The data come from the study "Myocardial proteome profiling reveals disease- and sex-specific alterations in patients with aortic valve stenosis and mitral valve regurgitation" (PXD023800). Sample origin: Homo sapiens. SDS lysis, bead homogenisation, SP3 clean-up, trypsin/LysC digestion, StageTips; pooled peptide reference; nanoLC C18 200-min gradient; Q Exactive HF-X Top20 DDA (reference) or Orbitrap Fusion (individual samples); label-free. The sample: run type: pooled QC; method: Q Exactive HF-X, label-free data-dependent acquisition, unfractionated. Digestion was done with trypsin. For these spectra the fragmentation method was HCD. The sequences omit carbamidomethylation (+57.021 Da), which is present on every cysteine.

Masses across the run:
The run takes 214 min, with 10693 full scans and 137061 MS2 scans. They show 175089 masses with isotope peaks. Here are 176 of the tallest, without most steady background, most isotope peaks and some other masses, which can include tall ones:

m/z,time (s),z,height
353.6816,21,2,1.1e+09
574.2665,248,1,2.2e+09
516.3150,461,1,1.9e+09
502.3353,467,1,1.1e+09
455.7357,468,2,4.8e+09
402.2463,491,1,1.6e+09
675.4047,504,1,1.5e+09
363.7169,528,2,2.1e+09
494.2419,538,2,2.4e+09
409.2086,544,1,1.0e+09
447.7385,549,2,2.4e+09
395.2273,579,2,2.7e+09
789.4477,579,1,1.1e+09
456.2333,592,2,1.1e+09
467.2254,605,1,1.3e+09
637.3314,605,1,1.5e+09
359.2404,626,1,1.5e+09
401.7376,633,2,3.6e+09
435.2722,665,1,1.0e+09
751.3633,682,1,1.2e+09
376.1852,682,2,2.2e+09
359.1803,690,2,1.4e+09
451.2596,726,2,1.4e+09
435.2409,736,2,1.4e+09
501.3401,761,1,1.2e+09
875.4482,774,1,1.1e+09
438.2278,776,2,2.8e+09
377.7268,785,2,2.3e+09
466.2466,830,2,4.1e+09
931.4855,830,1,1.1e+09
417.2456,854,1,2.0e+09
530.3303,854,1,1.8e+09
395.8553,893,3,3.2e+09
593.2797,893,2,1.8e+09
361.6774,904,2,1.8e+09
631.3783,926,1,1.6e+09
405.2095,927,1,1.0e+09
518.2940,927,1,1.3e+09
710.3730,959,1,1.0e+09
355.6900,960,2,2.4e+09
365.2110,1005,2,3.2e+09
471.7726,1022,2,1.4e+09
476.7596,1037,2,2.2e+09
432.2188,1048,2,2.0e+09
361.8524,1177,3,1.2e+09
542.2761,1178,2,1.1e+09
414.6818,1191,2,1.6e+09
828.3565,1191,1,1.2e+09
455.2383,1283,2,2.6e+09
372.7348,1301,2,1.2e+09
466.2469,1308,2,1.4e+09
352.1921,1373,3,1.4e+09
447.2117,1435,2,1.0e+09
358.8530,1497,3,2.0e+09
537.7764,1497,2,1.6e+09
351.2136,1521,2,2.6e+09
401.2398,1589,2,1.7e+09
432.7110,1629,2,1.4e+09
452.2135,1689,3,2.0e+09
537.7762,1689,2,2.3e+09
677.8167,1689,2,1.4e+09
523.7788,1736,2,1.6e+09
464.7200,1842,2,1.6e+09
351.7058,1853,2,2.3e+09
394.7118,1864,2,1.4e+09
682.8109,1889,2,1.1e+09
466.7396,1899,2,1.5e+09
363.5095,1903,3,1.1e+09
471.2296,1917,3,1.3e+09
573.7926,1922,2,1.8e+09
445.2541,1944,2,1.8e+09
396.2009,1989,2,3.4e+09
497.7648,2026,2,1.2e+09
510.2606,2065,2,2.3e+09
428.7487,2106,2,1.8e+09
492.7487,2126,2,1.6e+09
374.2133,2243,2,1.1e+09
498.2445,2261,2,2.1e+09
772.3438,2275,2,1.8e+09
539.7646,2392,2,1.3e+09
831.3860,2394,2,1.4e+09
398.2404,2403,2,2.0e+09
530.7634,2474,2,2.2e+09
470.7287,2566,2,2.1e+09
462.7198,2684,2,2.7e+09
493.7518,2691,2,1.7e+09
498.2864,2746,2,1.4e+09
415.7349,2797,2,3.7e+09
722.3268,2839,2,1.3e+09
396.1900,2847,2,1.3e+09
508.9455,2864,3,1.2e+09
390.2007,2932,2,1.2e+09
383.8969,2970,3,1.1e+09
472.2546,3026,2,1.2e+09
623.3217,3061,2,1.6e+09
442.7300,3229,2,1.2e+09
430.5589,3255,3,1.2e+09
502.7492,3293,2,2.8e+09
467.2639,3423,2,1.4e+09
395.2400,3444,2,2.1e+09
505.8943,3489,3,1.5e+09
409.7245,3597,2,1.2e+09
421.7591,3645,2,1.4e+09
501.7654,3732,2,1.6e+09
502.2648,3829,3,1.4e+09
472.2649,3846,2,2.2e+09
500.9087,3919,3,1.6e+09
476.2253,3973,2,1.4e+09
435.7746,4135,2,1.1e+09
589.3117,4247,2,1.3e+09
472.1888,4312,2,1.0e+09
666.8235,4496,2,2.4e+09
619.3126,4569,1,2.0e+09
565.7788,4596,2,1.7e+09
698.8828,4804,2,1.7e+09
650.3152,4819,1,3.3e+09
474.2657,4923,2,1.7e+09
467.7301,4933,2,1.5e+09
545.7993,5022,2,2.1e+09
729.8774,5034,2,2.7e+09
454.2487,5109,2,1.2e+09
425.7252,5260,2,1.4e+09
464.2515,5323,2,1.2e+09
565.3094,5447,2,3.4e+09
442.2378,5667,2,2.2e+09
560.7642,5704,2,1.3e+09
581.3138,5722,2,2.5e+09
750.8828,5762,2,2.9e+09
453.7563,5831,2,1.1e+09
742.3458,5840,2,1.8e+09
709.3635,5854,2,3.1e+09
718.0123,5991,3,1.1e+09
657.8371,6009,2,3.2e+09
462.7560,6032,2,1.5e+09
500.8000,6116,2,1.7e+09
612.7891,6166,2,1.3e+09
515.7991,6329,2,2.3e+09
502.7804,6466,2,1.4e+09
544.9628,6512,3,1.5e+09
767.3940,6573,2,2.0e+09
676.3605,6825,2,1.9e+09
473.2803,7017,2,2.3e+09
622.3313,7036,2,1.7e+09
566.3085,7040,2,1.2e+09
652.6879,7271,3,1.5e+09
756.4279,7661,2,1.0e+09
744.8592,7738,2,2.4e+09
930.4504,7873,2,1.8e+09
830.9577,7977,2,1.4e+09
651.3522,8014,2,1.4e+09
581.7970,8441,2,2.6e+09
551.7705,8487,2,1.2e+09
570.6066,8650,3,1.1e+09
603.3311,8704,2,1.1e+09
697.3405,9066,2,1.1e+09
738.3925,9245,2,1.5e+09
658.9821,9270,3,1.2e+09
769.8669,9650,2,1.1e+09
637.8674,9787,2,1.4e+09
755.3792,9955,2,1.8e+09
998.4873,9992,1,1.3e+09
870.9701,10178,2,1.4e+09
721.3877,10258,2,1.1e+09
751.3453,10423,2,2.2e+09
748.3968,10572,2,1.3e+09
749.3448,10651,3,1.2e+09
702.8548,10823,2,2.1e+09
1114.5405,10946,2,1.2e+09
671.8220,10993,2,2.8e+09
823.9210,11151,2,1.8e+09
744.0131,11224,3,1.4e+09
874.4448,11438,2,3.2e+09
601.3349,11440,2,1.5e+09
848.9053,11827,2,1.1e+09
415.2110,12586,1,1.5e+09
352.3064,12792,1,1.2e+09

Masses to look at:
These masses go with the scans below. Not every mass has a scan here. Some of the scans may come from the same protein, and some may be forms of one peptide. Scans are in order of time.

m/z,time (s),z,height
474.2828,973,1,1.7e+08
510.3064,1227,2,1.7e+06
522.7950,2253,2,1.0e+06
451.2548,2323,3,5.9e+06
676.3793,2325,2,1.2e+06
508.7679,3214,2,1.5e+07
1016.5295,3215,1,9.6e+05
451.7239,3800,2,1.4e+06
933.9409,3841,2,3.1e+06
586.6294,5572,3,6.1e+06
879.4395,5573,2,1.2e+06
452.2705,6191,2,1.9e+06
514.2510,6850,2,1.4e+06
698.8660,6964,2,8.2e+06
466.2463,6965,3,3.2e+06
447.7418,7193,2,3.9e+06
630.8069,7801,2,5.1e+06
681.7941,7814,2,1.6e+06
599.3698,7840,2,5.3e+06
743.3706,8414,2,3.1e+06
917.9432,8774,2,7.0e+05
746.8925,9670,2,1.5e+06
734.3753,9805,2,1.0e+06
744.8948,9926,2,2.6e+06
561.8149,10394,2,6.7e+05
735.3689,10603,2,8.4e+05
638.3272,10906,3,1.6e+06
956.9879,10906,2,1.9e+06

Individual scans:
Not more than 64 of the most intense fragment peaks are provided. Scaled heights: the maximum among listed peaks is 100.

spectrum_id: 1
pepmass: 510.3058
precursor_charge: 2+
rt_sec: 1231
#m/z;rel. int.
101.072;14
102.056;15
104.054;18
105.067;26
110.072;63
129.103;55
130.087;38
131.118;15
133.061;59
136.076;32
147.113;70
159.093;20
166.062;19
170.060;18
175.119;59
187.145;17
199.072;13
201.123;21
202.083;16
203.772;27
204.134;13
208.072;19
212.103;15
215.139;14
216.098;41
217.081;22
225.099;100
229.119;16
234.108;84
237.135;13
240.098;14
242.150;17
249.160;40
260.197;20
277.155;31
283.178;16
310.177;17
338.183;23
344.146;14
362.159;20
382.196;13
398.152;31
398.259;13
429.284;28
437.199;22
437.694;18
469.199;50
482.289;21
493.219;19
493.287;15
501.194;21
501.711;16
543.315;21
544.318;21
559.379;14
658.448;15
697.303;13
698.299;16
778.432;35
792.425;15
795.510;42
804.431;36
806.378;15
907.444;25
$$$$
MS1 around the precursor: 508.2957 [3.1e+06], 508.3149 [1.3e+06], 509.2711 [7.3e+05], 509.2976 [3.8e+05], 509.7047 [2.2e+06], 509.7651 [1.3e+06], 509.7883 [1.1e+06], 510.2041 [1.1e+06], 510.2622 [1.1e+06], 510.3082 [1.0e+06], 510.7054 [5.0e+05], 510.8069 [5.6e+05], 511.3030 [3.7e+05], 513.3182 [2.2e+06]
Peak annotations: b2 (225.099), y1 (147.113), imm H (110.072), y1-H2O (129.103), y7 (795.510), y1-NH3 (130.087), y2 (260.197), b3 (362.159), y6 (658.448), b3-H2O (344.146), y5 (559.379), y7 2+ (398.259)
Best hit: SHHVVSLLK 0.99

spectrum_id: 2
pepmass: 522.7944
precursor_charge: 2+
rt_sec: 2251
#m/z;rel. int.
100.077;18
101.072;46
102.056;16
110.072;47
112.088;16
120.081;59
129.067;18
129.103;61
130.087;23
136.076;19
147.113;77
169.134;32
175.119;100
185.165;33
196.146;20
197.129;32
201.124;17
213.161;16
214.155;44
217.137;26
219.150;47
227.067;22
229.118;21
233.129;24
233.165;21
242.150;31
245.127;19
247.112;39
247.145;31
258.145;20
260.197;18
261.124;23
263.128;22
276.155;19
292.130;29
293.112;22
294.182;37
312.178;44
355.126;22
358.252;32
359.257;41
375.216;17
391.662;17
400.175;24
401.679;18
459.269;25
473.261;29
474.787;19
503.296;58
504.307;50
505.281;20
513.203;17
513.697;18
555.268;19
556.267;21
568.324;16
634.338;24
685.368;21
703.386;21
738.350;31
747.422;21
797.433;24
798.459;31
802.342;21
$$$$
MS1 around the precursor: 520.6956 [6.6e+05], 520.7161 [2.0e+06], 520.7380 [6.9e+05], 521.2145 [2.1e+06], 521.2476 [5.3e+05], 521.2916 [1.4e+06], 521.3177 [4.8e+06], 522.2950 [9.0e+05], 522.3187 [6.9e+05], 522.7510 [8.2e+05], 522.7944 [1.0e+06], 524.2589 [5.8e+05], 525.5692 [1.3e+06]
Peak annotations: y1 (147.113), y1-H2O (129.103), imm F (120.081), imm H (110.072), a2 (219.150), b2 (247.145), y7 (798.459), y8 2+ (473.261), y1-NH3 (130.087), y6 (685.368), y2 (260.197)
Best hit: VFLNHSSLK 0.99

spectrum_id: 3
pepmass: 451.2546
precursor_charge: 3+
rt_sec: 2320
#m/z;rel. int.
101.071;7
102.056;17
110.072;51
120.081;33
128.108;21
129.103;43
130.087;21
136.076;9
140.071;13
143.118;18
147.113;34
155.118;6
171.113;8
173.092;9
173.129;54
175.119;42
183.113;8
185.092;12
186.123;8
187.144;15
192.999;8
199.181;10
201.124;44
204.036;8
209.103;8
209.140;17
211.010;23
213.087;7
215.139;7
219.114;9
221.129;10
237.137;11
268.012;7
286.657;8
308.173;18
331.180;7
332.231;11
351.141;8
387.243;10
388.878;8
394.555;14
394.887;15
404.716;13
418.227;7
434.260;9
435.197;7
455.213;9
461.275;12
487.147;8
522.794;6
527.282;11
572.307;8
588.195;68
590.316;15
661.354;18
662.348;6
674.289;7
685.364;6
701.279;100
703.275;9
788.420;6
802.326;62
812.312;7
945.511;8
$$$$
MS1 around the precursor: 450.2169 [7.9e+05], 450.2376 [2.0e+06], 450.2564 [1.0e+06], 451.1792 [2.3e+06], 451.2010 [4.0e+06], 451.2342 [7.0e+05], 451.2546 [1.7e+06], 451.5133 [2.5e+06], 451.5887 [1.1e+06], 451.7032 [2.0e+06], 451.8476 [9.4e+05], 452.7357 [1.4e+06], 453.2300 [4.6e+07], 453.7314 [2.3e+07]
Peak annotations: imm H (110.072), y1-H2O (129.103), y1 (147.113), imm F (120.081), y1-NH3 (130.087), b3 (308.173), a2 (143.118), y10 3+ isotope (394.887), y10 3+ (394.555), y4 (434.260), y8 (945.511), b2 (171.113), y9 2+ (522.794), y6 (685.364)
Best hit: VAHVFLNHSSLK 0.99

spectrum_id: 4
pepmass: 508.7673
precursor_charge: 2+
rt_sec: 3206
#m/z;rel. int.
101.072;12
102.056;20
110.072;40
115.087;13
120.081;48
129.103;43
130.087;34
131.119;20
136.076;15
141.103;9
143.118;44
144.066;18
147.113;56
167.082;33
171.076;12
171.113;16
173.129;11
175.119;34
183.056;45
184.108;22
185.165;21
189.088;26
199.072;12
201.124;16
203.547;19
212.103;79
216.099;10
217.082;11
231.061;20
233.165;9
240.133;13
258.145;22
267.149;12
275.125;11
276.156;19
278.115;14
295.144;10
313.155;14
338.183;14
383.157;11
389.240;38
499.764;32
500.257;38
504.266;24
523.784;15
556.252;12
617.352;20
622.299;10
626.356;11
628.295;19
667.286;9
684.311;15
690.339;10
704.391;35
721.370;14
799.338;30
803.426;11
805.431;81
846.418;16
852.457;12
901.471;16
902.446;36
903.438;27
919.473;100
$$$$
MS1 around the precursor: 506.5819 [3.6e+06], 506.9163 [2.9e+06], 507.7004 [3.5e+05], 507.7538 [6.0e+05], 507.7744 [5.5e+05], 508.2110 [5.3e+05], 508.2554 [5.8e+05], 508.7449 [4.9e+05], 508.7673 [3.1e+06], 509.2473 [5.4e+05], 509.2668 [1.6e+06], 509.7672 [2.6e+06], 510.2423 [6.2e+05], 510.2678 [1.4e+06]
Peak annotations: y8 (919.473), y7 (805.431), b2 (212.103), y1 (147.113), y1-H2O (129.103), precursor-NH3 2+ (500.257), y3 (389.240), y8-NH3 (902.446), y6 (704.391), y1-NH3 (130.087), precursor-H2O 2+ (499.764), internal TS (189.088), y4 (504.266), y2-H2O (258.145), a2 (184.108), y5 (617.352), imm E (102.056), b6 (628.295), y2 (276.156), internal SL (201.124), y8-H2O (901.471), b3 (313.155), internal TS-H2O (171.076), internal SL-CO (173.129), b4-NH3 (383.157), internal NT (216.099), b3-H2O (295.144)
Best hit: PNTSLDLEK 0.99

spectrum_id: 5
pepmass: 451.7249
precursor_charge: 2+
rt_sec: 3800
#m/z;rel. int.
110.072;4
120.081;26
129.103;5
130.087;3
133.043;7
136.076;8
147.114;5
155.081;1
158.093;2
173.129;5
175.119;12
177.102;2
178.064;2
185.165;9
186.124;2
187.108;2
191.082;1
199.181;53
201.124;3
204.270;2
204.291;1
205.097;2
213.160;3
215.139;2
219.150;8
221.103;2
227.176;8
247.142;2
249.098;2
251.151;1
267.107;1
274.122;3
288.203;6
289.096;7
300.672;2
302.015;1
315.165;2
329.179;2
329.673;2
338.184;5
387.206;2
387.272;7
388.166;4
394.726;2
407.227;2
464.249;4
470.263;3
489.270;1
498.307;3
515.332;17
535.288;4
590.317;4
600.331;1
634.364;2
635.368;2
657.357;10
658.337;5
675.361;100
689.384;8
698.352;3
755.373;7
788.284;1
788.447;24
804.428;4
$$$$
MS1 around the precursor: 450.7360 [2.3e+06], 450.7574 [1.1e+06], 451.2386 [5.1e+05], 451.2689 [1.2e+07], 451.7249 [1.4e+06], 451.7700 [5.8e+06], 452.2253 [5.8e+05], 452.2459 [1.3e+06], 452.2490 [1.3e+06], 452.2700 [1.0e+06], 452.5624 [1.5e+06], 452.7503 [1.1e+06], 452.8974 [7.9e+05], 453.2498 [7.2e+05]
Peak annotations: imm F (120.081), imm Y (136.076), y7 (755.373), y1 (147.114), y1-H2O (129.103), y5 (535.288), y4 (464.249), y1-NH3 (130.087), y6 (698.352), b2 (205.097), a2 (177.102), y3 (407.227)
Best hit: FGYAGPYK 0.90

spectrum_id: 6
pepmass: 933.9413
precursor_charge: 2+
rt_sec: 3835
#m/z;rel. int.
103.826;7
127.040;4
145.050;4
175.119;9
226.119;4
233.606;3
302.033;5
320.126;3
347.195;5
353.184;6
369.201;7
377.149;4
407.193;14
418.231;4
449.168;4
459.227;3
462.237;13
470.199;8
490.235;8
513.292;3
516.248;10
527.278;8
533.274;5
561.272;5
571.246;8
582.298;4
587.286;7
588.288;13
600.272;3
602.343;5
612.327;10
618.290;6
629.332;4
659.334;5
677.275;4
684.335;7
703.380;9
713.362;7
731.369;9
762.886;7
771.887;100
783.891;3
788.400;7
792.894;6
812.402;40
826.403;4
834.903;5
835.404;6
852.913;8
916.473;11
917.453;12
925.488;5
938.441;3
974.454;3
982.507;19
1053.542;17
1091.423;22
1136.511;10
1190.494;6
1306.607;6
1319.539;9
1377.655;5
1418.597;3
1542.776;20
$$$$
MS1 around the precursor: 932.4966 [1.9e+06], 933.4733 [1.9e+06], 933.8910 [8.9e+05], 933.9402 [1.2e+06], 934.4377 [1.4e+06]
Peak annotations: -
Best hit: unknown

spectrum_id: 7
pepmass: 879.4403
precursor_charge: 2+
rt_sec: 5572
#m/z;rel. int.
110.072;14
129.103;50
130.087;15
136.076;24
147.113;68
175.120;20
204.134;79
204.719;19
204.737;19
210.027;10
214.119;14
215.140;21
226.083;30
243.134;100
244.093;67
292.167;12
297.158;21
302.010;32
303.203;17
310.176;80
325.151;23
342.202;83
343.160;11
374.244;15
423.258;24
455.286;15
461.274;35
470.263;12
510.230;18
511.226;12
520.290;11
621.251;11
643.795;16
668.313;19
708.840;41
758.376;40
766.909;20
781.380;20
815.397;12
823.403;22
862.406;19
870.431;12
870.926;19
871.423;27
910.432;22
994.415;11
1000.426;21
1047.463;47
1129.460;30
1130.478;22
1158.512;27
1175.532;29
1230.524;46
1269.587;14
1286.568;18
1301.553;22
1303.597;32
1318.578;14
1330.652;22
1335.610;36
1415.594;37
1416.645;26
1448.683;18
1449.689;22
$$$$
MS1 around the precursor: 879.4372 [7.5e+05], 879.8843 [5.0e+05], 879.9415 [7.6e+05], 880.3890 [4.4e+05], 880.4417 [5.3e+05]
Peak annotations: b2 (243.134), b3 (342.202), y2 (310.176), y1 (147.113), internal EN (244.093), y1-H2O (129.103), y8 (1047.463), y11 2+ (708.840), y12 2+ (758.376), b11 (1335.610), y10 (1303.597), internal EN-H2O (226.083), y9 (1175.532), precursor-NH3 2+ isotope (871.423), y9-NH3 (1158.512), imm Y (136.076), y3 (423.258), b12 isotope (1449.689), a2 (215.140), y6 (781.380), b11 2+ (668.313), precursor-NH3 2+ (870.926), y10-NH3 (1286.568), b12 (1448.683), y10-NH3 2+ (643.795), y1-NH3 (130.087), b4 (455.286), b11-NH3 (1318.578), imm H (110.072), internal EVLQ (470.263), precursor-H2O 2+ (870.431), y2-H2O (292.167)
Best hit: IEVLQQHENEDIYK 0.99

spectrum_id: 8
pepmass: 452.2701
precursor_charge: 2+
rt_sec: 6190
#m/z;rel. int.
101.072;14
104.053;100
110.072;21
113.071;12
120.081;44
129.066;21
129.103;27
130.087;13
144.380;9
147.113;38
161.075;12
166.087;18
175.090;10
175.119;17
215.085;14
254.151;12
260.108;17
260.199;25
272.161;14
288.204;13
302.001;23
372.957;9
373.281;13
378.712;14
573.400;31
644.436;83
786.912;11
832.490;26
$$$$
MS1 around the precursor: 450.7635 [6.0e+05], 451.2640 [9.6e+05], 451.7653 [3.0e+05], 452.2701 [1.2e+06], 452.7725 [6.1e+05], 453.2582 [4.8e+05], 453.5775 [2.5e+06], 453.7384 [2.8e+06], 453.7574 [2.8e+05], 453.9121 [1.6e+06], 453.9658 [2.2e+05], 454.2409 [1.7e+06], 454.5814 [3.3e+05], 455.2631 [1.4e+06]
Peak annotations: imm M (104.053), y6 (644.436), y1 (147.113), y5 (573.400), y1-H2O (129.103), y8 (832.490), y2 (260.199), b2 (129.066), b3 (260.108), a2 (101.072), internal ASI (272.161), y3 (373.281), y1-NH3 (130.087), internal ASI-H2O (254.151)
Best hit: AGMASIILK 0.99

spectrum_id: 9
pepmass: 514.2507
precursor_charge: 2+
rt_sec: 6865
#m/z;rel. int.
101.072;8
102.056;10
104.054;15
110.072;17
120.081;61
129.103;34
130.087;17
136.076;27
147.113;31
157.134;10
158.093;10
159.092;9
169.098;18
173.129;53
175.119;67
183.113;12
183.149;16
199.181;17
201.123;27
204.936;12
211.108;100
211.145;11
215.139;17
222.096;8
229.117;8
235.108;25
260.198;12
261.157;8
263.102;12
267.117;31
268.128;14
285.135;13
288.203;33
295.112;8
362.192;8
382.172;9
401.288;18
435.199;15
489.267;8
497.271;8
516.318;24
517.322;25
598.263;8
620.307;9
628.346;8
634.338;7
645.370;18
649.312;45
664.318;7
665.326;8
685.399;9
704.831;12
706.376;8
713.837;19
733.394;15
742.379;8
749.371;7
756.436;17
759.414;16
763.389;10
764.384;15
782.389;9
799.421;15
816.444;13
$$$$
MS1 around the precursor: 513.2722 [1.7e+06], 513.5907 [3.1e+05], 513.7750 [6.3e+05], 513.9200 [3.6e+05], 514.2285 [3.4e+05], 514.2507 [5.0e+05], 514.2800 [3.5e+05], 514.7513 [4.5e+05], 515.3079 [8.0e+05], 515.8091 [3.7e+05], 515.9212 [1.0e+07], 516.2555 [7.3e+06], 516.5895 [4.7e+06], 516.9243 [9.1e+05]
Peak annotations: y1-H2O (129.103), y1 (147.113), a2 (267.117), imm Y (136.076), y1-NH3 (130.087), imm M (104.054), y6 (733.394), y5 (620.307), y2 (261.157), y4 (489.267), b2 (295.112)
Best hit: MYLMLDNK 0.90

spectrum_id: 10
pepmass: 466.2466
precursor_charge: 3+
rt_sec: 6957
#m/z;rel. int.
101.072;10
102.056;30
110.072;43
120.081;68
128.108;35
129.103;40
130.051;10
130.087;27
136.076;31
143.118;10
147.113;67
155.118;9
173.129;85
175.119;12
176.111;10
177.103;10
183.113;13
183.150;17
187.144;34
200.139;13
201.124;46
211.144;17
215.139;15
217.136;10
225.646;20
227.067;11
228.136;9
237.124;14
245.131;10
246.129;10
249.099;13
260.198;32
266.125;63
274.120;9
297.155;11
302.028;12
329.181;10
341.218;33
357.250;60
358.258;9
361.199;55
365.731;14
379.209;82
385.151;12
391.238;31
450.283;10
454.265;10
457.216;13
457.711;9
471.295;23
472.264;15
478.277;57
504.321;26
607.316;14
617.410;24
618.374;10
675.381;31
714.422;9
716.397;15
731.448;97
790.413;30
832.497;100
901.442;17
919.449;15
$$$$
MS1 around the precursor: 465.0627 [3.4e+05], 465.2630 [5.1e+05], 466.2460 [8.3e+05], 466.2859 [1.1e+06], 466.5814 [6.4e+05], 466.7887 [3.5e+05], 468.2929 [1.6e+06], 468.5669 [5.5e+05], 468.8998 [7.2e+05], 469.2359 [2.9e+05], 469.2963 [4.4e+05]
Peak annotations: b3 (379.209), imm F (120.081), y1 (147.113), b2 (266.125), y3 (357.250), b4 (478.277), b3-H2O (361.199), imm H (110.072), y1-H2O (129.103), internal QLV (341.218), y2 (260.198), y6 (675.381), imm E (102.056), y7 (790.413), y1-NH3 (130.087), y4 (471.295), internal PL-CO (183.150), y8-H2O (901.442), internal PL (211.144), y8 (919.449), b5 (607.316), b2-NH3 (249.099), y4-NH3 (454.265), a4 (450.283), imm Q (101.072)
Best hit: HQLVEDGFNPLK 0.99

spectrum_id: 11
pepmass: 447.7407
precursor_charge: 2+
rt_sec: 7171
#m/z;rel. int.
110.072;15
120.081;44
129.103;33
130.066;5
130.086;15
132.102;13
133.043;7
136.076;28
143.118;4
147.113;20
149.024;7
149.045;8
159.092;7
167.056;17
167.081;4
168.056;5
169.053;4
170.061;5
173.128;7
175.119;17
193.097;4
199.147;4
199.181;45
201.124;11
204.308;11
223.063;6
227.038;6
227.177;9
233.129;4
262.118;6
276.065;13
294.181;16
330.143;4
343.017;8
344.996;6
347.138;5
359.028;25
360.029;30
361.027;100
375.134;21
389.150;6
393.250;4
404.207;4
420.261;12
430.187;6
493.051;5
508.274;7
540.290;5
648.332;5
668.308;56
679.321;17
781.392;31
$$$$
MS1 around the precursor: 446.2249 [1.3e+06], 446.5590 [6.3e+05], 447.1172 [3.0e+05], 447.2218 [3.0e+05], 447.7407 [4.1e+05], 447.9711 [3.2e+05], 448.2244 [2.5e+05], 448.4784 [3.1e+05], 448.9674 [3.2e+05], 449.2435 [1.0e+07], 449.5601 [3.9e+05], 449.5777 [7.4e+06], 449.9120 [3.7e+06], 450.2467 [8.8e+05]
Peak annotations: y5 (668.308), a2 (199.181), imm F (120.081), y1-H2O (129.103), y6 (781.392), internal CDV (375.134), y1 (147.113), y2 (294.181), y1-NH3 (130.086), b2 (227.177), y4 (508.274), imm C(cam) (133.043), internal LCD (389.150), y3 (393.250)
Best hit: LLCDVFK 0.99

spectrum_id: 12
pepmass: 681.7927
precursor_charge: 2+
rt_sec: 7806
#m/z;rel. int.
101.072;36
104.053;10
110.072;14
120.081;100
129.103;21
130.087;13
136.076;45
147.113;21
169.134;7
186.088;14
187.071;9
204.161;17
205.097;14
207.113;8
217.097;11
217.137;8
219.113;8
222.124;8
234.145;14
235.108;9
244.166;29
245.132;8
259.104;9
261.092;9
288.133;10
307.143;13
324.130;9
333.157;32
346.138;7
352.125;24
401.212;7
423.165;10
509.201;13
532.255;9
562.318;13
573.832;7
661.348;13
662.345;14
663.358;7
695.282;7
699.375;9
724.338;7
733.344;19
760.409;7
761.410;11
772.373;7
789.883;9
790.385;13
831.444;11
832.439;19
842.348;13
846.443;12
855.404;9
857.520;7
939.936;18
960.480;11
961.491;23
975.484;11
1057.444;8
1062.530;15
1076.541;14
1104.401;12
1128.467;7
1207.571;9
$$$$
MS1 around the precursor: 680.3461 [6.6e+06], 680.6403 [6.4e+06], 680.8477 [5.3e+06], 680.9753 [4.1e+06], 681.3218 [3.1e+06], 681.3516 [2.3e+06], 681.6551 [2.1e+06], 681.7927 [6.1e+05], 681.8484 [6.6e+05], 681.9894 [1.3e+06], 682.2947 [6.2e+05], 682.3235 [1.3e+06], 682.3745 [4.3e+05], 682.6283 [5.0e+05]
Peak annotations: imm F (120.081), imm Q (101.072), y1 (147.113), y1-H2O (129.103), y4 (509.201), y6 (842.348), y1-NH3 (130.087), y2 (307.143), b2-H2O (217.097), b3-H2O (288.133), b2 (235.108), y8 (1057.444), a2 (207.113), y5 (695.282), y9 (1128.467)
Best hit: FSASQFWSDCK 0.99
Another precursor seems to contribute: FGQMLGSNMTEFHSQISK (3+, m/z 681.32): b2 (205.097), y2 (234.145), b3 (333.157), y5 (562.318), y6 (699.375), y7 (846.443), y8 (975.484), y9 (1076.541), y10 (1207.571)

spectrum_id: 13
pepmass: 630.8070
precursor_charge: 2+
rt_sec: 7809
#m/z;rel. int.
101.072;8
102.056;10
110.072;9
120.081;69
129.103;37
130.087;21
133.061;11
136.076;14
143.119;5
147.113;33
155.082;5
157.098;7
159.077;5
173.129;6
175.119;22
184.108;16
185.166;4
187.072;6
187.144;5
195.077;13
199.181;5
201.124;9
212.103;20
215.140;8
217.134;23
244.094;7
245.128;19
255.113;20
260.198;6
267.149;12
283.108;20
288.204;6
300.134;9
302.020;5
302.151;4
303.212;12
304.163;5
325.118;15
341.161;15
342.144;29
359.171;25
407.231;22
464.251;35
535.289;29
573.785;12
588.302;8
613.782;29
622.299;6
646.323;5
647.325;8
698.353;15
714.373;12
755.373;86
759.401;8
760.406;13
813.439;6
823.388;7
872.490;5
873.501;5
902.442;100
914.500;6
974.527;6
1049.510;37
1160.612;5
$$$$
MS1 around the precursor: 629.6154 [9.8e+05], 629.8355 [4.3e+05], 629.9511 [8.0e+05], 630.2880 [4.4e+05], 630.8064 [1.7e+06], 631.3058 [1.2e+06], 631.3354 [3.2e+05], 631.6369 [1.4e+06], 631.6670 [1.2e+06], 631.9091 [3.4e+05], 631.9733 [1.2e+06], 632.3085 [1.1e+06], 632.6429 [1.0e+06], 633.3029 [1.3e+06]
Against scan 5, the neutral mass is about 358.16 Da heavier. Recurring here: that scan's y1, y3, y4, y5, y6 and y7.
Peak annotations: y8 (902.442), y7 (755.373), imm F (120.081), y1-H2O (129.103), y9 (1049.510), y4 (464.251), y1 (147.113), y5 (535.289), b3-NH3 (342.144), b3 (359.171), internal PF-CO (217.134), y3 (407.231), y1-NH3 (130.087), b2 (212.103), internal PF (245.128), a2 (184.108), b3-H2O (341.161), y6 (698.353), imm Y (136.076), b2-NH3 (195.077), y10 2+ (573.785), precursor-NH3 2+ (622.299), internal GP (155.082)
Best hit: NPFFGYAGPYK 0.99

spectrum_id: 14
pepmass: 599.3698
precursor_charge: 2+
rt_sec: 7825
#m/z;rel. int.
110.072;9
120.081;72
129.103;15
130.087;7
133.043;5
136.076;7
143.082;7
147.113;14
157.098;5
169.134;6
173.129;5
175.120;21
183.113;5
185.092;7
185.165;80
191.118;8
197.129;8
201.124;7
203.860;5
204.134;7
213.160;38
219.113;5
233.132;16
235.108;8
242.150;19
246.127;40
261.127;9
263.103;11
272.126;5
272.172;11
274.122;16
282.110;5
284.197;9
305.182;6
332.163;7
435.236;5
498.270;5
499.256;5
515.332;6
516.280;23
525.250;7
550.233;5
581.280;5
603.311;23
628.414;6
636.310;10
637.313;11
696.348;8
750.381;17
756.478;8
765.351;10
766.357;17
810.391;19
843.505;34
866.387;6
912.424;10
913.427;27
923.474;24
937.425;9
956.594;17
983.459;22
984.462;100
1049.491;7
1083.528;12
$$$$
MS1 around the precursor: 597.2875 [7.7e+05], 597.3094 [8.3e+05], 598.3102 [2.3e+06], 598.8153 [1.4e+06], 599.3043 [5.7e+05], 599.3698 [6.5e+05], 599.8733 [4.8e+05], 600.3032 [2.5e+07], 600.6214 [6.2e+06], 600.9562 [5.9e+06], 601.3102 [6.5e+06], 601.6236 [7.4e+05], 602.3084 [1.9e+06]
Peak annotations: y7 (843.505), y1 (175.120), b3 (242.150), y8 (956.594), y6 (756.478), b2 (143.082), y5 (628.414), y4 (515.332)
Best hit: AAVISQLQVLR 0.90
Another precursor seems to contribute: IVAFENAFER (2+, m/z 598.31): b2 (213.160), b3 (284.197), y5 (636.310), y6 (765.351), y7 (912.424), y8 (983.459)

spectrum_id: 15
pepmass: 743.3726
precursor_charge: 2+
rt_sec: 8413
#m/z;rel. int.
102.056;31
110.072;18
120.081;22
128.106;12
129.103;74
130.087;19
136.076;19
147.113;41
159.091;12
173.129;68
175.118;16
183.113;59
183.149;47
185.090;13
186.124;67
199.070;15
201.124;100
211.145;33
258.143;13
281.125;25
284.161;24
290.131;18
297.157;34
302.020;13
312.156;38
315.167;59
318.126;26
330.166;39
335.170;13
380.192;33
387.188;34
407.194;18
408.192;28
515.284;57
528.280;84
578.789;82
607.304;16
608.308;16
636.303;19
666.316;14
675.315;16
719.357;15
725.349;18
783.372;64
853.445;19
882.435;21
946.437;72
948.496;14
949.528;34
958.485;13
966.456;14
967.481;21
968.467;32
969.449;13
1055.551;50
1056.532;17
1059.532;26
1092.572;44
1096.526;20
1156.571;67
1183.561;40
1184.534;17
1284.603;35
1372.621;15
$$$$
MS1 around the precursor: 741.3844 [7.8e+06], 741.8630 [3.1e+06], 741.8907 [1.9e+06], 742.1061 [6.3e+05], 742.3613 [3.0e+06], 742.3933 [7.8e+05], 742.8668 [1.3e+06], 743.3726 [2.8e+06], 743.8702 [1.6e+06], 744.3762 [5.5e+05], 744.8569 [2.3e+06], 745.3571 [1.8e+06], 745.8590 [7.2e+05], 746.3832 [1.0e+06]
Peak annotations: b2 (201.124), y9 2+ (578.789), y1-H2O (129.103), y7 (946.437), a2 (173.129), y9 (1156.571), y6 (783.372), b2-H2O (183.113), y9-CH4SO (1092.572), y1 (147.113), b3 (330.166), b3-H2O (312.156), imm E (102.056), imm F (120.081), y7-CH4SO (882.435), imm Y (136.076), y1-NH3 (130.087), y5 (636.303)
Best hit: ISEPLYFM[Oxidation]DNLK 0.99

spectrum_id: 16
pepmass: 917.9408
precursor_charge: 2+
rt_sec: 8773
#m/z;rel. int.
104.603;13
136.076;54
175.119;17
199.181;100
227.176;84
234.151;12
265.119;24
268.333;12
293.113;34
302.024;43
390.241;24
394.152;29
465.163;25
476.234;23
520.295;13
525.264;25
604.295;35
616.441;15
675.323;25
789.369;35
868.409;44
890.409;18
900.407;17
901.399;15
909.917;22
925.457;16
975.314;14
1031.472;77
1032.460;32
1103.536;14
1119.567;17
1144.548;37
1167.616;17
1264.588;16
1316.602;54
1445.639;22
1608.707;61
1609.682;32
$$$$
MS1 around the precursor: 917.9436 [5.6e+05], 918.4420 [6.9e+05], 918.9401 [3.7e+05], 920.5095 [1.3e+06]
Peak annotations: a2 (199.181), b2 (227.176), y8 (1031.472), y13 (1608.707), y11 (1316.602), imm Y (136.076), y7 (868.409), y9 (1144.548), y5 (604.295), internal YE (293.113), internal YEGD (465.163), b3 (390.241), internal YT (265.119), y4 (476.234), y12 (1445.639)
Best hit: IIYEGDIYTYQDVDK 0.99

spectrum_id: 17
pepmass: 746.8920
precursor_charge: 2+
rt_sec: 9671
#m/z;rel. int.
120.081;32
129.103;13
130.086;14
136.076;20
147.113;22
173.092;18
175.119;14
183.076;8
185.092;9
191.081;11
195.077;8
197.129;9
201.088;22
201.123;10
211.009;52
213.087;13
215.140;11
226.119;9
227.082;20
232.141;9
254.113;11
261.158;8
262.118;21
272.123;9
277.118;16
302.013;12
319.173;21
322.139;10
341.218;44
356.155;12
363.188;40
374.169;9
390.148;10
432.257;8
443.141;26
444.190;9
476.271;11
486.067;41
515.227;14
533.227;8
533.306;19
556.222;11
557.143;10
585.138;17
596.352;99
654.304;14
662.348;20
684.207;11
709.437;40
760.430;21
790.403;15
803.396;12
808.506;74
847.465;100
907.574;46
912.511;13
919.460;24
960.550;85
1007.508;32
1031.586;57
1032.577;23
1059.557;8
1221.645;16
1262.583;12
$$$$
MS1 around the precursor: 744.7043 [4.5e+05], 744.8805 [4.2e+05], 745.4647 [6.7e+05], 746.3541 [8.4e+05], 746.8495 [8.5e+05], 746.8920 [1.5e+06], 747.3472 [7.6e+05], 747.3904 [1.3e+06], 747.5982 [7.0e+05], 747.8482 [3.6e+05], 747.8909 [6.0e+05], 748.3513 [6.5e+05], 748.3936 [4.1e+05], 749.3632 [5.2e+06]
Peak annotations: y8 (847.465), y9 (960.550), y10 (1031.586), b2 (201.088), y3 (319.173), y7 (760.430), y5 (533.306), a2 (173.092), y1 (175.119), b5-H2O (515.227), b3-H2O (254.113), y2 (232.141), b4-H2O (444.190), b3 (272.123), b2-H2O (183.076), y4 (432.257)
Best hit: EAAW[Trp->Kynurenin]AISNLTISGR 0.90

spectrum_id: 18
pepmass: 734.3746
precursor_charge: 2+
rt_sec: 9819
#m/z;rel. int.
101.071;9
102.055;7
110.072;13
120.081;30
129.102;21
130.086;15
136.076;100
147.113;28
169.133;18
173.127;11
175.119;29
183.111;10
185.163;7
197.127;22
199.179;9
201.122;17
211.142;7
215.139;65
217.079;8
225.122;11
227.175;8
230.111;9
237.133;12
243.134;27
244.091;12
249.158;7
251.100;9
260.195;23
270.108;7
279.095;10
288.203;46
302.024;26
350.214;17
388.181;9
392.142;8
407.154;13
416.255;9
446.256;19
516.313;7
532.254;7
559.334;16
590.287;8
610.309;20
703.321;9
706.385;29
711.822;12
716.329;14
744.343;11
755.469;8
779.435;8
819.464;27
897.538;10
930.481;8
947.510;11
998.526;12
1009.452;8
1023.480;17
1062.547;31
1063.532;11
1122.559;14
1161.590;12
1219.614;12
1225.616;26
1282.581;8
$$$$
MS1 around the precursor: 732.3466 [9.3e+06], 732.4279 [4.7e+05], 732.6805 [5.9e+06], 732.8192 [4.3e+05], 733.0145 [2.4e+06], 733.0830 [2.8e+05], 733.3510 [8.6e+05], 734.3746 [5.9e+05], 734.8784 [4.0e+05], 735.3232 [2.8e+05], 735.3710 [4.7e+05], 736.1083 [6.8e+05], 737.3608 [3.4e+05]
Peak annotations: imm Y (136.076), a2 (215.139), y9 (1062.547), y6 (706.385), y1 (147.113), y7 (819.464), b2 (243.134), y10 (1225.616), y2 (260.195), y1-H2O (129.102), y4 (446.256), y5 (559.334), y1-NH3 (130.086), internal YDQ (407.154), internal DQ (244.091), y8 (947.510), b2-H2O (225.122), b6-H2O (744.343), internal YD (279.095), b3-H2O (388.181), internal YD-CO (251.100), imm Q (101.071), y8-NH3 (930.481), y7-CH4SO (755.469), a1 (102.055)
Best hit: ELYDQIM[Oxidation]LGEIK 0.99

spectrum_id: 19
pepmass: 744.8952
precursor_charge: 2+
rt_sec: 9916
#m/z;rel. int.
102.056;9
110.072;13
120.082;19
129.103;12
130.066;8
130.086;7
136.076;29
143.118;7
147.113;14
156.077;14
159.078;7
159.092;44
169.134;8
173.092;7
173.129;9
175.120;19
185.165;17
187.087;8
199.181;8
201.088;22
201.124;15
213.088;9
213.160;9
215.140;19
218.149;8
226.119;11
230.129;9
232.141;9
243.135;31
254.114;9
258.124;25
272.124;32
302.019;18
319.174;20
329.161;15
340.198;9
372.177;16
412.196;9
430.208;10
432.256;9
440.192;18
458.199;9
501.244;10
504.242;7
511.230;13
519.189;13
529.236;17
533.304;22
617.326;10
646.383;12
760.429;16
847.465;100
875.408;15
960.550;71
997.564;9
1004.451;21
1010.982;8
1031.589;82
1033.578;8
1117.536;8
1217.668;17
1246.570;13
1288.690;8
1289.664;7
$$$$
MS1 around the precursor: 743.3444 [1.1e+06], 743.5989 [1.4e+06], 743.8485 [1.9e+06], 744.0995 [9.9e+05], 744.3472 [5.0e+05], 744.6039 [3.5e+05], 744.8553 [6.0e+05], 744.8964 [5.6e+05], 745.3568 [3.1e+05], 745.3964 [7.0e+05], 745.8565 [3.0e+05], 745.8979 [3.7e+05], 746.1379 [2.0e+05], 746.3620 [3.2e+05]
Compared with scan 17, this peptide measures about 3.99 Da lighter. Shared peaks include scan 17's y2, y3, y4, y5, y7, y8, y9 and y10.
Peak annotations: y8 (847.465), y10 (1031.589), y9 (960.550), imm W (159.092), b3 (272.124), internal AW (258.124), b2 (201.088), y5 (533.304), y3 (319.174), y1 (175.120), internal LT (215.140), b4-H2O (440.192), y11 (1217.668), b5 (529.236), y7 (760.429), internal AAW (329.161), internal IS (201.124), b5-H2O (511.230), y6 (646.383), a4 (430.208), a5 (501.244), y4 (432.256), internal AW-CO (230.129), b3-H2O (254.114), internal IS-CO (173.129), a1 (102.056), y2 (232.141), b4 (458.199), y12 (1288.690), a2 (173.092)
Best hit: EAAWAISNLTISGR 0.99

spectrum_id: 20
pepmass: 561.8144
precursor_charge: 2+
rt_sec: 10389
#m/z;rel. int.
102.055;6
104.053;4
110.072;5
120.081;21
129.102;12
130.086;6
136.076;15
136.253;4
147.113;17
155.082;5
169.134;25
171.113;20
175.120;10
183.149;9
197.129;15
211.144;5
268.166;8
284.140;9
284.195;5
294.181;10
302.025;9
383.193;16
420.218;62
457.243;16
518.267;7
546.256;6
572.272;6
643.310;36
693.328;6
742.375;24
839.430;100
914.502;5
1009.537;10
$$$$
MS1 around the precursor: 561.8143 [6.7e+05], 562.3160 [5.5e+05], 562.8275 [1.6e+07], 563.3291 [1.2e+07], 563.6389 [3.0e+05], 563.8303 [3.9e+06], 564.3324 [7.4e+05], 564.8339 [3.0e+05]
Peak annotations: y7 (839.430), y7 2+ (420.218), y5 (643.310), internal PV-CO (169.134), y6 (742.375), imm F (120.081), b2 (171.113), y1 (147.113), internal PVAD (383.193), y3 (457.243), imm Y (136.076), internal PV (197.129), y1-H2O (129.102), y9 (1009.537), y2 (294.181), internal LP-CO (183.149), internal GLP (268.166), internal PVADY (546.256), internal PVADYF (693.328), y1-NH3 (130.086), y4 (572.272), b3 (284.195), internal LP (211.144)
Best hit: LGLPVADYFK 0.99

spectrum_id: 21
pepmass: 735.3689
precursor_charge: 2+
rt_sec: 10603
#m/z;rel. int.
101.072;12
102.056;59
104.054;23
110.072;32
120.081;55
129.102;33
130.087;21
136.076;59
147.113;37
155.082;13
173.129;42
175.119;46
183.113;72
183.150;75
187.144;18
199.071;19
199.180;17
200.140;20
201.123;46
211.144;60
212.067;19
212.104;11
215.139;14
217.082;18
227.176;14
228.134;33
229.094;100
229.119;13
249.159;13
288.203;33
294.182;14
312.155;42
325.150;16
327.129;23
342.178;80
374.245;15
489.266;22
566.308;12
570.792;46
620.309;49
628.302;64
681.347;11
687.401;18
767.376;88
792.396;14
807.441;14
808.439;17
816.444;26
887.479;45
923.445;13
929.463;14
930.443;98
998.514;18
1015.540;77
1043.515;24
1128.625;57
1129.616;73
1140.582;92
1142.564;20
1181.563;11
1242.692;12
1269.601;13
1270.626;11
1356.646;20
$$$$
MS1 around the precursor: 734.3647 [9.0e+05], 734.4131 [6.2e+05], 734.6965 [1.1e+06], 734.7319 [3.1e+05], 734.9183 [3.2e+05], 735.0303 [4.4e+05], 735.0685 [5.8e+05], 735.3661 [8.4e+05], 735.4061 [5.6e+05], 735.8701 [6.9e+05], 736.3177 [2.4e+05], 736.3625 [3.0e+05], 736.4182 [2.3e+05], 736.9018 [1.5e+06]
Relative to scan 15, the neutral mass is about 16.01 Da lighter. The peaks in common include that scan's b2 and y1. Moved by the same mass, divided by the ion's charge: that scan's y5 to 620.309, y6 to 767.376, y7 to 930.443, y9 to 1140.582, y9 2+ to 570.792.
Peak annotations: y7 (930.443), y9 (1140.582), y6 (767.376), b2-H2O (183.113), imm E (102.056), imm Y (136.076), imm F (120.081), y5 (620.309), b2 (201.123), y9 2+ (570.792), b3-H2O (312.155), a2 (173.129), y1 (147.113), y1-H2O (129.102), y8 (1043.515), imm M (104.054), y4 (489.266), y1-NH3 (130.087), y11 (1356.646), y3 (374.245), y10 (1269.601)
Best hit: ISEPLYFMDNLK 0.99

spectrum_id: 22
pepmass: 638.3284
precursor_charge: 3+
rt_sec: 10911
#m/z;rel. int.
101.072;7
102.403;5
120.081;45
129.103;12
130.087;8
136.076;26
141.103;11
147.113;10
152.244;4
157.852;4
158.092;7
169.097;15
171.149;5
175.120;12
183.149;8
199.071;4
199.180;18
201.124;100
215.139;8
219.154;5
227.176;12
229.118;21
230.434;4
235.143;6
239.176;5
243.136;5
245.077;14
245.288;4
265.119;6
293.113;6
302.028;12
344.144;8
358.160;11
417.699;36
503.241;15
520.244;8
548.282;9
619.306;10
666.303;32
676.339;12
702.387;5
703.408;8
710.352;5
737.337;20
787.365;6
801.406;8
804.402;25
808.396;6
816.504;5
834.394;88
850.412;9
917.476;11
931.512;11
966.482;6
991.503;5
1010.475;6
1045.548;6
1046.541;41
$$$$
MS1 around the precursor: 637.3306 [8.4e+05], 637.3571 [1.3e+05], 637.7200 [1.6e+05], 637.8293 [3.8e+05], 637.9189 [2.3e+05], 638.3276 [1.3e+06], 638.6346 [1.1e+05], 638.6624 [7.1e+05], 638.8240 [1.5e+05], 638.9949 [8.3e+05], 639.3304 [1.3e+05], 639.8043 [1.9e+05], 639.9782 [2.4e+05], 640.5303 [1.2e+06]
Peak annotations: y7 (834.394), imm F (120.081), y7 2+ (417.699), y5 (666.303), imm Y (136.076), y6 (737.337), y4 (503.241), y1 (175.120), b5 (619.306), b7-H2O (801.406), b4 (520.244), y1-NH3 (158.092), imm Q (101.072), b8 (966.482), a2 (235.143)
Best hit: VYEQVVTFLPAYACPR 0.95

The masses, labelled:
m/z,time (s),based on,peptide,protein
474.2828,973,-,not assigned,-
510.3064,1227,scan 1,SHHVVSLLK,SLC27A6
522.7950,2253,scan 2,VFLNHSSLK,SLC27A6
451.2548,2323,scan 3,VAHVFLNHSSLK,SLC27A6
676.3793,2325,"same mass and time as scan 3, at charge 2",VAHVFLNHSSLK,SLC27A6
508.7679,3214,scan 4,PNTSLDLEK,SLC27A6
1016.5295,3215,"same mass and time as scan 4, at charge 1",PNTSLDLEK,SLC27A6
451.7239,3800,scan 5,FGYAGPYK,SLC27A6
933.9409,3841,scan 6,not assigned,-
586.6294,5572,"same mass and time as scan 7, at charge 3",IEVLQQHENEDIYK,KPNA3
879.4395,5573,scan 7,IEVLQQHENEDIYK,KPNA3
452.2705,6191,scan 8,AGMASIILK,SLC27A6
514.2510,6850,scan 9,MYLMLDNK,STAT1
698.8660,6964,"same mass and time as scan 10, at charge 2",HQLVEDGFNPLK,SLC27A6
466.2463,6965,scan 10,HQLVEDGFNPLK,SLC27A6
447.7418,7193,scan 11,LLCDVFK,SLC27A6
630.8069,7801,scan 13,NPFFGYAGPYK,SLC27A6
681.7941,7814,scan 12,FSASQFWSDCK,SLC27A6
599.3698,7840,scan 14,AAVISQLQVLR,SLC27A6
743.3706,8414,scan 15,ISEPLYFM[Oxidation]DNLK,SLC27A6
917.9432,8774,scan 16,IIYEGDIYTYQDVDK,SLC27A6
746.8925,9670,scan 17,EAAW[Trp->Kynurenin]AISNLTISGR,KPNA3 (or a close relative)
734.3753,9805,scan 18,ELYDQIM[Oxidation]LGEIK,SLC27A6
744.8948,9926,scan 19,EAAWAISNLTISGR,KPNA3 (or a close relative)
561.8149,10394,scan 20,LGLPVADYFK,ERI3
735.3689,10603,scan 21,ISEPLYFMDNLK,SLC27A6
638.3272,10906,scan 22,VYEQVVTFLPAYACPR,SLC27A6
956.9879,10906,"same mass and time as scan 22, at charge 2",VYEQVVTFLPAYACPR,SLC27A6

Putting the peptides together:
- Scans 1, 2, 3, 4, 5, 8, 10, 11, 12, 13, 14, 15, 16, 18, 21 and 22: 15 peptides of Long-chain fatty acid transport protein 6 (SLC27A6, Q9Y2P4). These scans cover residues 73-87, 92-103, 208-216, 233-243, 291-301, 432-442, 448-454, 523-556, 575-598 and 607-618 of its 619 residues.
- Scans 7, 17 and 19: 2 peptides of Importin subunit alpha-4 (KPNA3, O00505). These scans cover residues 387-400 and 462-475 of its 521 residues. 1 of the peptides could also come from a close relative.